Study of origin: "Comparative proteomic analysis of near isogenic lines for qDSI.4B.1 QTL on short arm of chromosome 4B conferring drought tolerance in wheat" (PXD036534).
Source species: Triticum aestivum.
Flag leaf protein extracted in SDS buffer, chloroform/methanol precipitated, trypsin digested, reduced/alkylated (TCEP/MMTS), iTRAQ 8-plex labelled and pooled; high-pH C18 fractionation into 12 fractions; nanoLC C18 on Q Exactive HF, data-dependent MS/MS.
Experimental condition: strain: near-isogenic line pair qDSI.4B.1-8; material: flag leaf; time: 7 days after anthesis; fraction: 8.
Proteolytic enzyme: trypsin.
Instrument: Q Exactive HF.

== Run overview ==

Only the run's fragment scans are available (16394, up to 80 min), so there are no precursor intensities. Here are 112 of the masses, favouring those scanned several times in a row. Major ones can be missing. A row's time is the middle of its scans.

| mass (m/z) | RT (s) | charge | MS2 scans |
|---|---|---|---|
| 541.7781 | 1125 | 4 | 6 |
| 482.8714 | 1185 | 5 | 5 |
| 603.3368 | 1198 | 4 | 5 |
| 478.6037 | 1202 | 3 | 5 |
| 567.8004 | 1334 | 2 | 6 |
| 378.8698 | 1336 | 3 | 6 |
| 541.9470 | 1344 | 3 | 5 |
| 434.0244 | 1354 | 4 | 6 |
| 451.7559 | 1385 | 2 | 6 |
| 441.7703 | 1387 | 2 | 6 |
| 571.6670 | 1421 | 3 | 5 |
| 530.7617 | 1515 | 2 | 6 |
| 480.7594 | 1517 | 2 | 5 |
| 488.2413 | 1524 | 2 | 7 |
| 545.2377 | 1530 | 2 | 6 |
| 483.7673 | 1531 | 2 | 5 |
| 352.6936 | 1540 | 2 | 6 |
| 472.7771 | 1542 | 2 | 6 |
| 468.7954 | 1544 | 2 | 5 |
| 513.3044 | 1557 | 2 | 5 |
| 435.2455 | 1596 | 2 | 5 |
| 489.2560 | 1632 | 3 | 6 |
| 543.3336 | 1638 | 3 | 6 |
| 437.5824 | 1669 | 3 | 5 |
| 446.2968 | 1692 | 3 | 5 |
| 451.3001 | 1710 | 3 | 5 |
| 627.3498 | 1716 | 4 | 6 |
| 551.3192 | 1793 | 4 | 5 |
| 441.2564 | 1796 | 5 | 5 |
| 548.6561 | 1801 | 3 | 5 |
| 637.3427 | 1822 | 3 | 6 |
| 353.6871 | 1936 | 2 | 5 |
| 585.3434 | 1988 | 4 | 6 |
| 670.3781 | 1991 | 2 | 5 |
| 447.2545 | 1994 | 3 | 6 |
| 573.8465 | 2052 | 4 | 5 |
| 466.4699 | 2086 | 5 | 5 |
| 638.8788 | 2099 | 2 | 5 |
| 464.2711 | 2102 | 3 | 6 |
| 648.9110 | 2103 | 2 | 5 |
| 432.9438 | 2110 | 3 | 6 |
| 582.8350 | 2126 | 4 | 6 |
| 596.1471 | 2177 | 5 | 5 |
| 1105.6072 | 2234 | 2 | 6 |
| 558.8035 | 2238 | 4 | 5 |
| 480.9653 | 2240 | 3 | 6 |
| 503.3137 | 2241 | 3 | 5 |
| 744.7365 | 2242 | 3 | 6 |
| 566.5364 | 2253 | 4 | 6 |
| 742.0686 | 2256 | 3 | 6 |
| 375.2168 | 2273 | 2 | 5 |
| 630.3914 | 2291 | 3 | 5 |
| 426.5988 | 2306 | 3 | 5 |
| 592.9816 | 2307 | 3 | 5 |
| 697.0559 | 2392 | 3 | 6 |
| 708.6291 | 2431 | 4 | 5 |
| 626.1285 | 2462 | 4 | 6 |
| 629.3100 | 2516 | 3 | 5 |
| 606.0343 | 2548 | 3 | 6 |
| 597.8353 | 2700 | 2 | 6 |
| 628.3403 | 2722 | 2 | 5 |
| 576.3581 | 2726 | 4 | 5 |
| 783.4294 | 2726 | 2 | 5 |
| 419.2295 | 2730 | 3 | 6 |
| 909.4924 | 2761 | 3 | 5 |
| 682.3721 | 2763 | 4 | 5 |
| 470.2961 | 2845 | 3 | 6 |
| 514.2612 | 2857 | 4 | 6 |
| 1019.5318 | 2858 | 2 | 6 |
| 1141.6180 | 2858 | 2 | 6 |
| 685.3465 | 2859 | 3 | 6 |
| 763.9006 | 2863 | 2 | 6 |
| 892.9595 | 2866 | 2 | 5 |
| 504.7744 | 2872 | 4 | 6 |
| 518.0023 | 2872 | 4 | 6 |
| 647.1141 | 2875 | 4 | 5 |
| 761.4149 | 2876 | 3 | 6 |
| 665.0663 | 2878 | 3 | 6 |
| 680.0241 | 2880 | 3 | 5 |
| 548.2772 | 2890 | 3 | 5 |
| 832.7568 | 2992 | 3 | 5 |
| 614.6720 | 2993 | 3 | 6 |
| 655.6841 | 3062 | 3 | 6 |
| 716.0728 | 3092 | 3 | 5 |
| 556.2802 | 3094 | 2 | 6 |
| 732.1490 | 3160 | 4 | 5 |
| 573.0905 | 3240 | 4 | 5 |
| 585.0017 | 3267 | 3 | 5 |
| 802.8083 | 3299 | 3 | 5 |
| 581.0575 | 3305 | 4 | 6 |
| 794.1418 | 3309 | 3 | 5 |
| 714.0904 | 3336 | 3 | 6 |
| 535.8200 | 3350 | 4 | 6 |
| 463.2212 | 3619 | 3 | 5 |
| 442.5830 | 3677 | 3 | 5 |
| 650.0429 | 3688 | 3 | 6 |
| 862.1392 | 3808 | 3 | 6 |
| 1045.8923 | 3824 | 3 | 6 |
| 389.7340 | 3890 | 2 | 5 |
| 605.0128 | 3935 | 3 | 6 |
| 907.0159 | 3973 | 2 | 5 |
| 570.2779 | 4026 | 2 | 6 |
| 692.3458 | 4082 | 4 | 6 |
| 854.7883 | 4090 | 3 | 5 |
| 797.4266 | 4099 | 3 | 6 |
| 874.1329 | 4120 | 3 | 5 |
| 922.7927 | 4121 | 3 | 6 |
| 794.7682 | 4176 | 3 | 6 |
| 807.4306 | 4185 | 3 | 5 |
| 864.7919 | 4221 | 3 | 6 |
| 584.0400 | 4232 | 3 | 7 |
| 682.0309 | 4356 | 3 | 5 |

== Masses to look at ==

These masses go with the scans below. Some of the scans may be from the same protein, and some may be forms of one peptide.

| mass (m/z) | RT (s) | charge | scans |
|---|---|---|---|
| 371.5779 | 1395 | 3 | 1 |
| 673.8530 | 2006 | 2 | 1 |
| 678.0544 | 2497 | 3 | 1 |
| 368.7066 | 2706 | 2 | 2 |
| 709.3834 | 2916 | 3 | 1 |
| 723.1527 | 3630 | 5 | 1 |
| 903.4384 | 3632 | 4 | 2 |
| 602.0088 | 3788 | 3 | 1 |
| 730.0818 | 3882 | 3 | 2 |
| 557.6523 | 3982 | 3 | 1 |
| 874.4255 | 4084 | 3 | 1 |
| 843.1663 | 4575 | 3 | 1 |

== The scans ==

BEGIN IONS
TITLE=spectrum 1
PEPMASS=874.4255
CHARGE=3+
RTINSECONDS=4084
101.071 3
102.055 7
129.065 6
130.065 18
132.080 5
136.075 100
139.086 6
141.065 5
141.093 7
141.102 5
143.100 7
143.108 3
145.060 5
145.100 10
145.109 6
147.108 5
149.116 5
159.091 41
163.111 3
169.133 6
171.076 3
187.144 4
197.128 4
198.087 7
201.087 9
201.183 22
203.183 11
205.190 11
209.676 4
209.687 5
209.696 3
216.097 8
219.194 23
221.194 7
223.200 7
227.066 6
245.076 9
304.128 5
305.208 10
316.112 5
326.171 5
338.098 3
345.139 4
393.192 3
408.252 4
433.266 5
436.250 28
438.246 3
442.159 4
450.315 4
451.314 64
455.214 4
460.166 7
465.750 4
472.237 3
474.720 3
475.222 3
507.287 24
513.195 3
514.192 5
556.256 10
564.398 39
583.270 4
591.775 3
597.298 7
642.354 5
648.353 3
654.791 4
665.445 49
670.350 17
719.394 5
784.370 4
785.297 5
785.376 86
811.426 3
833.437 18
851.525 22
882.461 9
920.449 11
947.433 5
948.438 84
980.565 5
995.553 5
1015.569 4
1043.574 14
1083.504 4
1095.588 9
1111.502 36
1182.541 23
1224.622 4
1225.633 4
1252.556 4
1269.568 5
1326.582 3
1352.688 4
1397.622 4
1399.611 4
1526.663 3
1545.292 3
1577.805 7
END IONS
Possible identities:
#1 [iTRAQ8plex]-MAYDYYASGAEDEWTLK[iTRAQ8plex] (0.99)
Ions assigned: 451.31 (y1), 564.40 (y2), 665.45 (y3), 851.53 (y4), 980.57 (y5), 1095.59 (y6), 1224.62 (y7), 1352.69 (y9), 436.25 (b1), 507.29 (b2), 670.35 (b3), 785.38 (b4), 948.44 (b5), 1111.50 (b6), 1182.54 (b7), 1269.57 (b8), 1326.58 (b9), 1397.62 (b10), 1526.66 (b11), 408.25 (a1), 642.35 (a3), 920.45 (a5), 1083.50 (a6), 101.07 (int GA-CO), 129.07 (int GA), 145.06 (int SG), 198.09 (int ASG-H2O), 201.09 (int AE), 216.10 (int ASG), 227.07 (int ED-H2O), 245.08 (int ED), 316.11 (int AED), 345.14 (int SGAE), 442.16 (int YDY), 513.20 (int AYDY), 102.06 (imm. E), 136.08 (imm. Y), 159.09 (imm. W), 305.21 (cleaved tag), 1225.63 (y7 isotope)
Probable second peptide in the scan: [iTRAQ8plex]-QSQANPLPVEEQIATIYTGTR/3 at m/z 874.13, with 597.30 (y5), 648.35 (b3), 719.39 (b4), 811.43 (y7), 833.44 (b5), 882.46 (y8), 1043.57 (b7), 1577.81 (y14)

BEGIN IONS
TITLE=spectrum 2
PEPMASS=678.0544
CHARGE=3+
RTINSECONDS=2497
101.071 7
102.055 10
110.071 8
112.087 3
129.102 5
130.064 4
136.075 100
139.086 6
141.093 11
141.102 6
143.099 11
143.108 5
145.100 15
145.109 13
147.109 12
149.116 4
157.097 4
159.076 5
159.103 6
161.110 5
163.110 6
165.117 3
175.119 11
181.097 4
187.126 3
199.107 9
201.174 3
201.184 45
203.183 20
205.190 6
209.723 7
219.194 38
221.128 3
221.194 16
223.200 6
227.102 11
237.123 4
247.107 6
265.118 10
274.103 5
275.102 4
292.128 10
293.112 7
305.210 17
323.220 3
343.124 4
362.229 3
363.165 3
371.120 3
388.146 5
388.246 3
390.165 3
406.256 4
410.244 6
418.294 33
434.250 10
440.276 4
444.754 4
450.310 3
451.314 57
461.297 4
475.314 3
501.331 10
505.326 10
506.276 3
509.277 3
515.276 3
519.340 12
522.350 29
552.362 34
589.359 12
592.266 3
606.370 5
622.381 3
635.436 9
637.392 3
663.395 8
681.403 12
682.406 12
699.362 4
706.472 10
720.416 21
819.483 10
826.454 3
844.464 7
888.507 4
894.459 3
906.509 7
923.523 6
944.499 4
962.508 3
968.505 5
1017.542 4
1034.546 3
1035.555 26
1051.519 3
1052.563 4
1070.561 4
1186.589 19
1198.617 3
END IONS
Possible identities:
#1 [iTRAQ8plex]-TVTNVSEYQAIAK[iTRAQ8plex] (0.99)
Ions assigned: 451.31 (y1), 522.35 (y2), 635.44 (y3), 706.47 (y4), 406.26 (b1), 505.33 (b2), 606.37 (b3), 720.42 (b4), 819.48 (b5), 906.51 (b6), 1035.56 (b7), 1198.62 (b8), 888.51 (b6-H2O), 1017.54 (b7-H2O), 363.17 (int YQA), 101.07 (imm. Q), 102.06 (imm. E), 136.08 (imm. Y), 305.21 (cleaved tag)

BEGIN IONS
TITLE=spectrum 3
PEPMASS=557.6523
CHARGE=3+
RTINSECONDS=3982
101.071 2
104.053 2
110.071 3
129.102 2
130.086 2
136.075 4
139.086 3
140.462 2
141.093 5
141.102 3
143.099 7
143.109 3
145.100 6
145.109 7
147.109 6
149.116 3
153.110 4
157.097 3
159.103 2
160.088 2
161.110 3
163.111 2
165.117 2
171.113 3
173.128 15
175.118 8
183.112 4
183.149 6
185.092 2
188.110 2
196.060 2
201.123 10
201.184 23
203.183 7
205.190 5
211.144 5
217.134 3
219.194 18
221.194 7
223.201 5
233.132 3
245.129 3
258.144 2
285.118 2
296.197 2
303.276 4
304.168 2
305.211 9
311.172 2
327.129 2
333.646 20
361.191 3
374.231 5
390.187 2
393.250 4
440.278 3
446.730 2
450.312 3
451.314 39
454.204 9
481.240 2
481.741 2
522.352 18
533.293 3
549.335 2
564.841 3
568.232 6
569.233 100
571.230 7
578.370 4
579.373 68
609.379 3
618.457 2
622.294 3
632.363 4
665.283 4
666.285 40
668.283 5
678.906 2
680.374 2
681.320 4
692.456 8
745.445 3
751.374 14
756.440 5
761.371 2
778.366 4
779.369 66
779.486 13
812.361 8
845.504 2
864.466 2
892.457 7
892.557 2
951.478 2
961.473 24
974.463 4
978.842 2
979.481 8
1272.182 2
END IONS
Possible identities:
#1 [iTRAQ8plex]-C[Methylthio]DPLLSLGAK[iTRAQ8plex] (0.99)
Ions assigned: 451.31 (y1), 522.35 (y2), 579.37 (y3), 692.46 (y4), 779.49 (y5), 454.20 (b1), 569.23 (b2), 666.29 (b3), 779.37 (b4), 892.46 (b5), 979.48 (b6), 961.47 (b6-H2O), 751.37 (a4), 171.11 (int LG), 173.13 (int LS-CO), 183.11 (int LS-H2O), 183.15 (int PL-CO), 201.12 (int LS), 211.14 (int PL), 258.14 (int SLG), 305.21 (cleaved tag)

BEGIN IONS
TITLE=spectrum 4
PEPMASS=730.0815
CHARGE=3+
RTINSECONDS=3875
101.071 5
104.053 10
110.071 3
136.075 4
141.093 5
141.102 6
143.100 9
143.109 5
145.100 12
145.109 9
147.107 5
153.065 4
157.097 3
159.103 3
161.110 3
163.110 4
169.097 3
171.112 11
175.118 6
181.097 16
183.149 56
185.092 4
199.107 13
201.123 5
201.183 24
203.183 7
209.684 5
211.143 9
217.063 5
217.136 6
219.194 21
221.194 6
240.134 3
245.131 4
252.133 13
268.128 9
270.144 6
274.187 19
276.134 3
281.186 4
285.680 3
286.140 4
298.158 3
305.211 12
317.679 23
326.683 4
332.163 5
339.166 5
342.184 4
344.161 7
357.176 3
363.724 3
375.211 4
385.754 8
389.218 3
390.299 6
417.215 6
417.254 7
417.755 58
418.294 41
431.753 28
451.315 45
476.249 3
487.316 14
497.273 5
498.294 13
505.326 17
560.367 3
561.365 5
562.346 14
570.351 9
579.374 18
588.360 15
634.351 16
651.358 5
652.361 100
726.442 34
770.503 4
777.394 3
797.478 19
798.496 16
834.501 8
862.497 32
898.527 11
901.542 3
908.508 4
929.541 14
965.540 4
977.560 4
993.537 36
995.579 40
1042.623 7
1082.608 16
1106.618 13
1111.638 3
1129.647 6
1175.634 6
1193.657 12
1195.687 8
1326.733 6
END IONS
Possible identities:
#1 [iTRAQ8plex]-ISM[Oxidation]PIMISPTAFQK[iTRAQ8plex] (0.99)
Ions assigned: 451.32 (y1), 579.37 (y2), 726.44 (y3), 363.72 (y3++), 797.48 (y4), 898.53 (y5), 995.58 (y6), 498.29 (y6++), 1082.61 (y7), 1195.69 (y8), 1326.73 (y9), 418.29 (b1), 505.33 (b2), 652.36 (b3), 862.50 (b5), 993.54 (b6), 1106.62 (b7), 1193.66 (b8), 561.37 (y2-H2O), 562.35 (y2-NH3), 977.56 (y6-H2O), 487.32 (b2-H2O), 588.36 (b3-CH4SO), 634.35 (b3-H2O), 798.50 (b5-CH4SO), 929.54 (b6-CH4SO), 1042.62 (b7-CH4SO), 1129.65 (b8-CH4SO), 1175.63 (b8-H2O), 390.30 (a1), 834.50 (a5), 965.54 (a6), 157.10 (int SP-CO), 171.11 (int PT-CO), 181.10 (int PT-H2O), 183.15 (int PI-CO), 185.09 (int SP), 199.11 (int PT), 201.12 (int IS), 211.14 (int PI), 217.14 (int IM-CO), 245.13 (int IM), 252.13 (int PTA-H2O), 268.13 (int SPT-H2O), 270.14 (int PTA), 276.13 (int FQ), 286.14 (int SPT), 332.16 (int MIS), 342.18 (int PIM), 357.18 (int SPTA), 417.22 (int PTAF), 101.07 (imm. Q), 104.05 (imm. M), 305.21 (cleaved tag)

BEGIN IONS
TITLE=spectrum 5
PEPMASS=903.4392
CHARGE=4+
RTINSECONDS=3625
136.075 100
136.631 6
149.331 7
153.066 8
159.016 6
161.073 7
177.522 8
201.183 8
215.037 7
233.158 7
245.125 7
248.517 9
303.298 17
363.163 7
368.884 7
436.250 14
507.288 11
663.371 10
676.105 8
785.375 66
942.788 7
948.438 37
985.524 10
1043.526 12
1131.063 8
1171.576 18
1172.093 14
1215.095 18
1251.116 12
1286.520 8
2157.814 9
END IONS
Compared with scan 1, this peptide measures about 989.47 Da heavier. The peaks in common include that scan's b1, b2, b4 and b5.
Possible identities:
#1 [iTRAQ8plex]-MAYDYYASGAEDEWTLK[iTRAQ8plex]ENREAFSR (0.90)
Ions assigned: 985.52 (y13++), 1171.58 (y17++), 1215.10 (y18++), 942.79 (y21+++), 436.25 (b1), 507.29 (b2), 785.38 (b4), 948.44 (b5), 245.13 (y2-NH3), 136.08 (imm. Y)

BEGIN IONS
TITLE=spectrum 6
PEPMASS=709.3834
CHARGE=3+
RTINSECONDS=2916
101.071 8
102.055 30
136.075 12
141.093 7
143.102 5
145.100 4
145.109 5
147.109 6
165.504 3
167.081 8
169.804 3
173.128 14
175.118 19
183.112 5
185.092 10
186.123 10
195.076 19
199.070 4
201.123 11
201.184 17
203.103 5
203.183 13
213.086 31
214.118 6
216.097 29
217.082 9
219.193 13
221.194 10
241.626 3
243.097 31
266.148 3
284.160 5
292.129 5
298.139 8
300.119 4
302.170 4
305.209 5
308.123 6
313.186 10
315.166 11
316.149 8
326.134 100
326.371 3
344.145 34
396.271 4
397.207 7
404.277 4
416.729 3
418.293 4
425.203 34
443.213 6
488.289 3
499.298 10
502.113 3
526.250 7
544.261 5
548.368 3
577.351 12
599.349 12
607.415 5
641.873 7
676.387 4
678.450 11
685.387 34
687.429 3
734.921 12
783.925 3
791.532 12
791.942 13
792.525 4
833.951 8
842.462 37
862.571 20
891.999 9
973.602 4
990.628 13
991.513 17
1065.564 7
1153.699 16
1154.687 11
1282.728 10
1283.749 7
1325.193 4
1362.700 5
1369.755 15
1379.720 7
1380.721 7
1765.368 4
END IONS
Possible identities:
#1 [Acetyl]-AETVTNVSEYQAIAK[iTRAQ8plex]R (0.99)
Ions assigned: 175.12 (y1), 607.42 (y2), 678.45 (y3), 791.53 (y4), 396.27 (y4++), 862.57 (y5), 990.63 (y6), 1153.70 (y7), 577.35 (y7++), 1282.73 (y8), 641.87 (y8++), 1369.76 (y9), 685.39 (y9++), 734.92 (y10++), 791.94 (y11++), 842.46 (y12++), 892.00 (y13++), 243.10 (b2), 344.15 (b3), 443.21 (b4), 544.26 (b5), 973.60 (y6-NH3), 676.39 (y9-H2O++), 833.95 (y12-NH3++), 326.13 (b3-H2O), 425.20 (b4-H2O), 526.25 (b5-H2O), 316.15 (a3), 173.13 (int TV-CO), 183.11 (int TV-H2O), 186.12 (int NV-CO), 199.07 (int SE-H2O), 201.12 (int TV), 214.12 (int NV), 216.10 (int TN), 217.08 (int SE), 284.16 (int TVT-H2O), 292.13 (int YQ), 302.17 (int TVT), 313.19 (int QAI), 315.17 (int VTN), 101.07 (imm. Q), 102.06 (imm. E), 136.08 (imm. Y), 305.21 (cleaved tag)

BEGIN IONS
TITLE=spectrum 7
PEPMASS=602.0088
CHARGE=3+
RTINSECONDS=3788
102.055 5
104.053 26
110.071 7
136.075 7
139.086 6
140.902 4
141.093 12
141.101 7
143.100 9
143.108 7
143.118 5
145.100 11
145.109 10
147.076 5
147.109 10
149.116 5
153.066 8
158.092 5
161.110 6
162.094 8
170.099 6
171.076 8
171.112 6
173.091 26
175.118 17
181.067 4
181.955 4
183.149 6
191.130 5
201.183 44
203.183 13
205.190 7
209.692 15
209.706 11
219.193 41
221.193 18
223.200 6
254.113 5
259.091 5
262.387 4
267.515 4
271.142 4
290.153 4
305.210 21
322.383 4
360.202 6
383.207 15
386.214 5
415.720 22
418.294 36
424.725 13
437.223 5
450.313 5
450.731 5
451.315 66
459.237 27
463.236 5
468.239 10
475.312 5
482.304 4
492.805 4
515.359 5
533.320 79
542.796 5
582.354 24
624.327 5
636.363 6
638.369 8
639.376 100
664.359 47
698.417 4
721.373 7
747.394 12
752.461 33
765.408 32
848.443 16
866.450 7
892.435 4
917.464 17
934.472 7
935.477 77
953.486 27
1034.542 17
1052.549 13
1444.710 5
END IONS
Possible identities:
#1 [iTRAQ8plex]-IDMTTSVLGMK[iTRAQ8plex] (0.99)
Ions assigned: 451.32 (y1), 582.35 (y2), 639.38 (y3), 752.46 (y4), 418.29 (b1), 533.32 (b2), 664.36 (b3), 765.41 (b4), 866.45 (b5), 953.49 (b6), 1052.55 (b7), 747.39 (b4-H2O), 848.44 (b5-H2O), 935.48 (b6-H2O), 1034.54 (b7-H2O), 636.36 (a3), 143.12 (int LG-CO), 171.11 (int LG), 104.05 (imm. M), 305.21 (cleaved tag)

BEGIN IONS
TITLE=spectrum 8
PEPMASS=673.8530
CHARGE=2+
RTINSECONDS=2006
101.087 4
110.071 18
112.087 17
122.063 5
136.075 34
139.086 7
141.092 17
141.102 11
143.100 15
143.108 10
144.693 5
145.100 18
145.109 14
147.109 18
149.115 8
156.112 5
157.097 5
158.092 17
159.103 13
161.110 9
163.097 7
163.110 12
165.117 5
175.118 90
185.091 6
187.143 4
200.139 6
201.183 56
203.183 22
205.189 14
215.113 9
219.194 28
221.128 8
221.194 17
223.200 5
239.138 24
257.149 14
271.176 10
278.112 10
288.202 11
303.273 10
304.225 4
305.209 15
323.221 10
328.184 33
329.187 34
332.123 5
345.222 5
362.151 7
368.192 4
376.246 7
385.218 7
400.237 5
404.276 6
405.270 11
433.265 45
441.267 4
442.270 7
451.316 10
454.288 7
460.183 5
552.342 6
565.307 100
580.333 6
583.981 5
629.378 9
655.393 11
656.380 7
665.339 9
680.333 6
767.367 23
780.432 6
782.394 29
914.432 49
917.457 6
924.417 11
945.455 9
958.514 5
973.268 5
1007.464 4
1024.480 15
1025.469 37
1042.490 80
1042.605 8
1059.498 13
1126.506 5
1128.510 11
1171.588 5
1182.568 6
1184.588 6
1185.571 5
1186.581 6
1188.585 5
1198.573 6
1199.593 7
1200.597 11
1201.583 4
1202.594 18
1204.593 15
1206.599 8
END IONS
Possible identities:
#1 [iTRAQ8plex]-QFSDYNIR (0.99)
Ions assigned: 175.12 (y1), 288.20 (y2), 565.31 (y4), 680.33 (y5), 767.37 (y6), 914.43 (y7), 433.27 (b1), 580.33 (b2), 782.39 (b4), 945.46 (b5), 1059.50 (b6), 158.09 (y1-NH3), 271.18 (y2-NH3), 385.22 (y3-NH3), 405.27 (a1), 552.34 (a2), 917.46 (a5), 665.34 (prec-NH3++), 112.09 (imm. R-NH3), 136.08 (imm. Y), 305.21 (cleaved tag)

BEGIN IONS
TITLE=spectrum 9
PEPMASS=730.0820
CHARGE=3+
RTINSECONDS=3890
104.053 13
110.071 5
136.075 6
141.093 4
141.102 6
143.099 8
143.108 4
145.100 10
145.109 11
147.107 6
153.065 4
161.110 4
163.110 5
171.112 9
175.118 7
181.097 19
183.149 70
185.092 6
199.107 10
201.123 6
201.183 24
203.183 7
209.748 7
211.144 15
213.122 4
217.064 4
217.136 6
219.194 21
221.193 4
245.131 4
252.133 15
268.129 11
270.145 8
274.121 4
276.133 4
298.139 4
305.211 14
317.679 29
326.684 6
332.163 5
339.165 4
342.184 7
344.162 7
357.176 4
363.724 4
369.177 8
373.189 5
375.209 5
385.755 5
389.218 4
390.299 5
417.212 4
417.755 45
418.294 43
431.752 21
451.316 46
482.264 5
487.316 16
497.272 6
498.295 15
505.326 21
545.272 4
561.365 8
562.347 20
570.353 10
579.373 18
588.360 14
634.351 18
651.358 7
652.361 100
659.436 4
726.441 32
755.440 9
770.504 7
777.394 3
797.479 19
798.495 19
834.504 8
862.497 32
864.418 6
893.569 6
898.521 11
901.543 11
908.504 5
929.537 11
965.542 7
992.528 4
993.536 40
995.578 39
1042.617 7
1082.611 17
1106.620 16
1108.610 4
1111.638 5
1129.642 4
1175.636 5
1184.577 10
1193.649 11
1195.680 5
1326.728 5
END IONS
Same precursor as scan 4 and at about the same time. Shared peaks include scan 4's y3, y3++, y4, y5, y6, y6++, y7 and y9.
Possible identities:
#1 [iTRAQ8plex]-ISM[Oxidation]PIMISPTAFQK[iTRAQ8plex] (0.99)
Ions assigned: 451.32 (y1), 579.37 (y2), 726.44 (y3), 363.72 (y3++), 797.48 (y4), 898.52 (y5), 995.58 (y6), 498.30 (y6++), 1082.61 (y7), 1326.73 (y9), 418.29 (b1), 505.33 (b2), 652.36 (b3), 862.50 (b5), 993.54 (b6), 1106.62 (b7), 1193.65 (b8), 561.37 (y2-H2O), 562.35 (y2-NH3), 487.32 (b2-H2O), 588.36 (b3-CH4SO), 634.35 (b3-H2O), 798.50 (b5-CH4SO), 929.54 (b6-CH4SO), 1042.62 (b7-CH4SO), 1175.64 (b8-H2O), 390.30 (a1), 834.50 (a5), 965.54 (a6), 171.11 (int PT-CO), 181.10 (int PT-H2O), 183.15 (int PI-CO), 185.09 (int SP), 199.11 (int PT), 201.12 (int IS), 211.14 (int PI), 217.14 (int IM-CO), 245.13 (int IM), 252.13 (int PTA-H2O), 270.15 (int PTA), 276.13 (int FQ), 332.16 (int MIS), 342.18 (int PIM), 357.18 (int SPTA), 417.21 (int PTAF), 545.27 (int PTAFQ), 104.05 (imm. M), 305.21 (cleaved tag)

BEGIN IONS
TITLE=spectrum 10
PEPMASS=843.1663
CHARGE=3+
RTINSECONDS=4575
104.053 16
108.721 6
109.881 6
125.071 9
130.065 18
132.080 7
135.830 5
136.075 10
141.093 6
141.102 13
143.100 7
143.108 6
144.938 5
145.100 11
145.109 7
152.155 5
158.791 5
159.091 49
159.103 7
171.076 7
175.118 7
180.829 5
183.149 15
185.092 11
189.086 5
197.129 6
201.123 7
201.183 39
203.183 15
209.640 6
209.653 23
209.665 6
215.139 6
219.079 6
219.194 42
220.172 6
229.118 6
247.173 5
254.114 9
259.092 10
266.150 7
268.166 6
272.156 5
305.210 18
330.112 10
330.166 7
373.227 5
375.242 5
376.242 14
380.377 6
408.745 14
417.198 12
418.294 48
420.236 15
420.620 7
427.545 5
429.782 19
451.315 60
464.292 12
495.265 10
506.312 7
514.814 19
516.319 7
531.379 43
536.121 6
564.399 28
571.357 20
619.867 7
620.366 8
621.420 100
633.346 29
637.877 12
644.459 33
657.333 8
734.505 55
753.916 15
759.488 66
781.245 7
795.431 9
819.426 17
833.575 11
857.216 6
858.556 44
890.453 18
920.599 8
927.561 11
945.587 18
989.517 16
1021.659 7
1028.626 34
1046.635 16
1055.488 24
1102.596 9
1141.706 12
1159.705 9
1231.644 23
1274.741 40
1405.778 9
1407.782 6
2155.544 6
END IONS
Possible identities:
#1 [iTRAQ8plex]-ILIDVSTIDMTTSVLGIK[iTRAQ8plex] (0.99)
Ions assigned: 451.32 (y1), 564.40 (y2), 621.42 (y3), 734.51 (y4), 833.58 (y5), 920.60 (y6), 1021.66 (y7), 418.29 (b1), 531.38 (b2), 644.46 (b3), 759.49 (b4), 858.56 (b5), 945.59 (b6), 1046.64 (b7), 1159.71 (b8), 1274.74 (b9), 1405.78 (b10), 1028.63 (b7-H2O), 1141.71 (b8-H2O), 171.08 (int ST-H2O), 189.09 (int ST), 197.13 (int TI-H2O), 201.12 (int ID-CO), 215.14 (int TI), 229.12 (int ID), 330.17 (int TID), 417.20 (int STID), 104.05 (imm. M), 305.21 (cleaved tag)

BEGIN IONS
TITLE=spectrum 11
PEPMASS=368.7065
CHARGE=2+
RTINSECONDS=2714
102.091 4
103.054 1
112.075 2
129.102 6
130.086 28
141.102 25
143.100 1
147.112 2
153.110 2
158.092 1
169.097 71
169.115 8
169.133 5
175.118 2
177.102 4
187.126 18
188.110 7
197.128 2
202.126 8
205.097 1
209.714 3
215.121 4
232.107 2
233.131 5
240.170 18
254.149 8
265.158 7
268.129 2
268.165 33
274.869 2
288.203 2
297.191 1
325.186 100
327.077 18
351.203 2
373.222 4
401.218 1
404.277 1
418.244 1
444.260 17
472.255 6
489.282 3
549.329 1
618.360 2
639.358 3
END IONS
Possible identities: unassigned

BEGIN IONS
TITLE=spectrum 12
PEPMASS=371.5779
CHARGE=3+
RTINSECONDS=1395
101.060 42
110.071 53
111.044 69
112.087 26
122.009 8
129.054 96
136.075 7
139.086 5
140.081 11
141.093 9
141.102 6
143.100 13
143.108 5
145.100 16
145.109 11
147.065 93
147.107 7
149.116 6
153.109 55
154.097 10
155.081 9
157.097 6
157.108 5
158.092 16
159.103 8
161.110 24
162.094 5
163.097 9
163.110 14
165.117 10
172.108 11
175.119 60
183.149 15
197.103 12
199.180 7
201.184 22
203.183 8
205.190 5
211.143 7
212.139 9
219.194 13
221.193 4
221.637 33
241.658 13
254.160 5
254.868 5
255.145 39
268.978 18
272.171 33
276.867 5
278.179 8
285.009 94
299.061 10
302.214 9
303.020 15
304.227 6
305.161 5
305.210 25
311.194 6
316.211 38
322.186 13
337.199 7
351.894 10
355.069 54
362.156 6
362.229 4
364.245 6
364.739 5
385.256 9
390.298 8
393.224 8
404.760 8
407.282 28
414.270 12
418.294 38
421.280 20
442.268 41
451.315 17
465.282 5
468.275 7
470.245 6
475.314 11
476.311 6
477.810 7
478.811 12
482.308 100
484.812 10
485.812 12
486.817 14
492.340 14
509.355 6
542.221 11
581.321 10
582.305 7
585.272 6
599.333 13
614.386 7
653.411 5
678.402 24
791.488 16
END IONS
Possible identities:
#1 [iTRAQ8plex]-LGRPLPR (0.90)
Ions assigned: 175.12 (y1), 272.17 (y2), 385.26 (y3), 482.31 (y4), 241.66 (y4++), 418.29 (b1), 475.31 (b2), 316.21 (b3++), 364.74 (b4++), 421.28 (b5++), 157.11 (y1-H2O), 158.09 (y1-NH3), 254.16 (y2-H2O), 255.15 (y2-NH3), 465.28 (y4-NH3), 311.19 (y5-NH3++), 678.40 (y6-NH3), 614.39 (b3-NH3), 390.30 (a1), 112.09 (imm. R-NH3), 305.21 (cleaved tag)

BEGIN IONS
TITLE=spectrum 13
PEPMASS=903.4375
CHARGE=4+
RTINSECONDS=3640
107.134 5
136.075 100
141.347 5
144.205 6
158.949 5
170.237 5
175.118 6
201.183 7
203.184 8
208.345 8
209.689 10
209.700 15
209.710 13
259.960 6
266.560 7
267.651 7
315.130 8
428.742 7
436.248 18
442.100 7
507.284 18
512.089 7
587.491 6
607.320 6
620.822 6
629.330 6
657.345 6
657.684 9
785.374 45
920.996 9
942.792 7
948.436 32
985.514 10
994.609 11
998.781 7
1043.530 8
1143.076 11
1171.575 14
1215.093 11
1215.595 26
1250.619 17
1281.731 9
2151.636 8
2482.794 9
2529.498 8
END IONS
Same precursor as scan 5 and at about the same time. Shared peaks include scan 5's b1, b2, b4, b5, y13++, y17++, y18++ and y21+++.
Possible identities:
#1 [iTRAQ8plex]-MAYDYYASGAEDEWTLK[iTRAQ8plex]ENREAFSR (0.90)
Ions assigned: 175.12 (y1), 921.00 (y12++), 985.51 (y13++), 657.35 (y13+++), 1143.08 (y16++), 1171.58 (y17++), 1215.09 (y18++), 1250.62 (y19++), 942.79 (y21+++), 436.25 (b1), 507.28 (b2), 785.37 (b4), 948.44 (b5), 136.08 (imm. Y), 657.68 (y13+++ isotope), 1215.60 (y18++ isotope)

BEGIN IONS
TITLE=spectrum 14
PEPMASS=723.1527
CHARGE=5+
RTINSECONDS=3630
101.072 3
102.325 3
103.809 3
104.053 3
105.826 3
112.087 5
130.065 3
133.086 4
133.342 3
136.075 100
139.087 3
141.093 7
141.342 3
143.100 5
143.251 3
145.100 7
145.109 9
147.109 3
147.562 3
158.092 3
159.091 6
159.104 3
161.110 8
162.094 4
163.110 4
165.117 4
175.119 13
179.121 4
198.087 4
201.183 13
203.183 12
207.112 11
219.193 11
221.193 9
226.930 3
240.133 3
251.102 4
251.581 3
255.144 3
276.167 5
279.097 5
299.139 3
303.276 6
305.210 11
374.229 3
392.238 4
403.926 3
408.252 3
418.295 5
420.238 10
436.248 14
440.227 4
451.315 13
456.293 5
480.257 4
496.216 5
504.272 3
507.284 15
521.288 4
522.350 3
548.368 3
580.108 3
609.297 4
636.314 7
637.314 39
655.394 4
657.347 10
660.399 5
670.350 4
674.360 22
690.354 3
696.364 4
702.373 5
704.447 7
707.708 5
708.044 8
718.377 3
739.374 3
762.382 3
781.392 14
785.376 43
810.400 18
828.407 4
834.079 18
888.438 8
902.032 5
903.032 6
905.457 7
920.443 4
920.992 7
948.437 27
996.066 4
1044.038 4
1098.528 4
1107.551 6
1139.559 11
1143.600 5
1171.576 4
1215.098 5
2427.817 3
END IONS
Possible identities:
#1 [iTRAQ8plex]-MAYDYYASGAEDEWTLK[iTRAQ8plex]ENREAFSR via the M+1 peak (0.99)
Ions assigned: 175.12 (y1), 480.26 (y4), 609.30 (y5), 440.23 (y7++), 920.99 (y12++), 657.35 (y13+++), 1107.55 (y15++), 762.38 (y16+++), 1171.58 (y17++), 781.39 (y17+++), 1215.10 (y18++), 810.40 (y18+++), 834.08 (y19+++), 888.44 (y20+++), 436.25 (b1), 507.28 (b2), 670.35 (b3), 785.38 (b4), 948.44 (b5), 158.09 (y1-NH3), 408.25 (a1), 920.44 (a5), 251.10 (int YD-CO), 279.10 (int YD), 104.05 (imm. M), 112.09 (imm. R-NH3), 136.08 (imm. Y), 159.09 (imm. W), 305.21 (cleaved tag)

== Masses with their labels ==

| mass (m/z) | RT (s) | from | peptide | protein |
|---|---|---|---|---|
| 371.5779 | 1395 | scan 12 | [iTRAQ8plex]-LGRPLPR | (S)-2-hydroxy-acid oxidase (A0A3B6LUD5) |
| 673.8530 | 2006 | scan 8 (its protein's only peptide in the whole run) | [iTRAQ8plex]-QFSDYNIR | Complex 1 LYR protein domain-containing protein (A0A9R1G8S1) (rests on one peptide) |
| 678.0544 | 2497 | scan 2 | [iTRAQ8plex]-TVTNVSEYQAIAK[iTRAQ8plex] | (S)-2-hydroxy-acid oxidase (A0A3B6LUD5) |
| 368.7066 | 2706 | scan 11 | unlabelled | - |
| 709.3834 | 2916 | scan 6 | [Acetyl]-AETVTNVSEYQAIAK[iTRAQ8plex]R | a variant or close relative of (S)-2-hydroxy-acid oxidase (A0A3B6LUD5) |
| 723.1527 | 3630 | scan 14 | [iTRAQ8plex]-MAYDYYASGAEDEWTLK[iTRAQ8plex]ENREAFSR via the M+1 peak | (S)-2-hydroxy-acid oxidase (A0A3B6LUD5) |
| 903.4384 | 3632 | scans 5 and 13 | [iTRAQ8plex]-MAYDYYASGAEDEWTLK[iTRAQ8plex]ENREAFSR | (S)-2-hydroxy-acid oxidase (A0A3B6LUD5) |
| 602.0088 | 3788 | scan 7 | [iTRAQ8plex]-IDMTTSVLGMK[iTRAQ8plex] | (S)-2-hydroxy-acid oxidase (A0A3B6LUD5) |
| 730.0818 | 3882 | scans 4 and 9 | [iTRAQ8plex]-ISM[Oxidation]PIMISPTAFQK[iTRAQ8plex] | (S)-2-hydroxy-acid oxidase (A0A3B6LUD5) |
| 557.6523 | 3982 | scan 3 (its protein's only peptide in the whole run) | [iTRAQ8plex]-C[Methylthio]DPLLSLGAK[iTRAQ8plex] | Glyoxylate/succinic semialdehyde reductase 2, chloroplastic (A0A3B6GSI8) (rests on one peptide) |
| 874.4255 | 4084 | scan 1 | [iTRAQ8plex]-MAYDYYASGAEDEWTLK[iTRAQ8plex] | (S)-2-hydroxy-acid oxidase (A0A3B6LUD5) |
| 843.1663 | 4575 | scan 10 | [iTRAQ8plex]-ILIDVSTIDMTTSVLGIK[iTRAQ8plex] | a variant or close relative of (S)-2-hydroxy-acid oxidase (A0A3B6LUD5) |

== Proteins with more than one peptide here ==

- Scans 1, 2, 4, 5, 6, 7, 9, 10, 12, 13 and 14: 8 peptides of (S)-2-hydroxy-acid oxidase (LOC123113580, A0A3B6LUD5) or of its close relatives.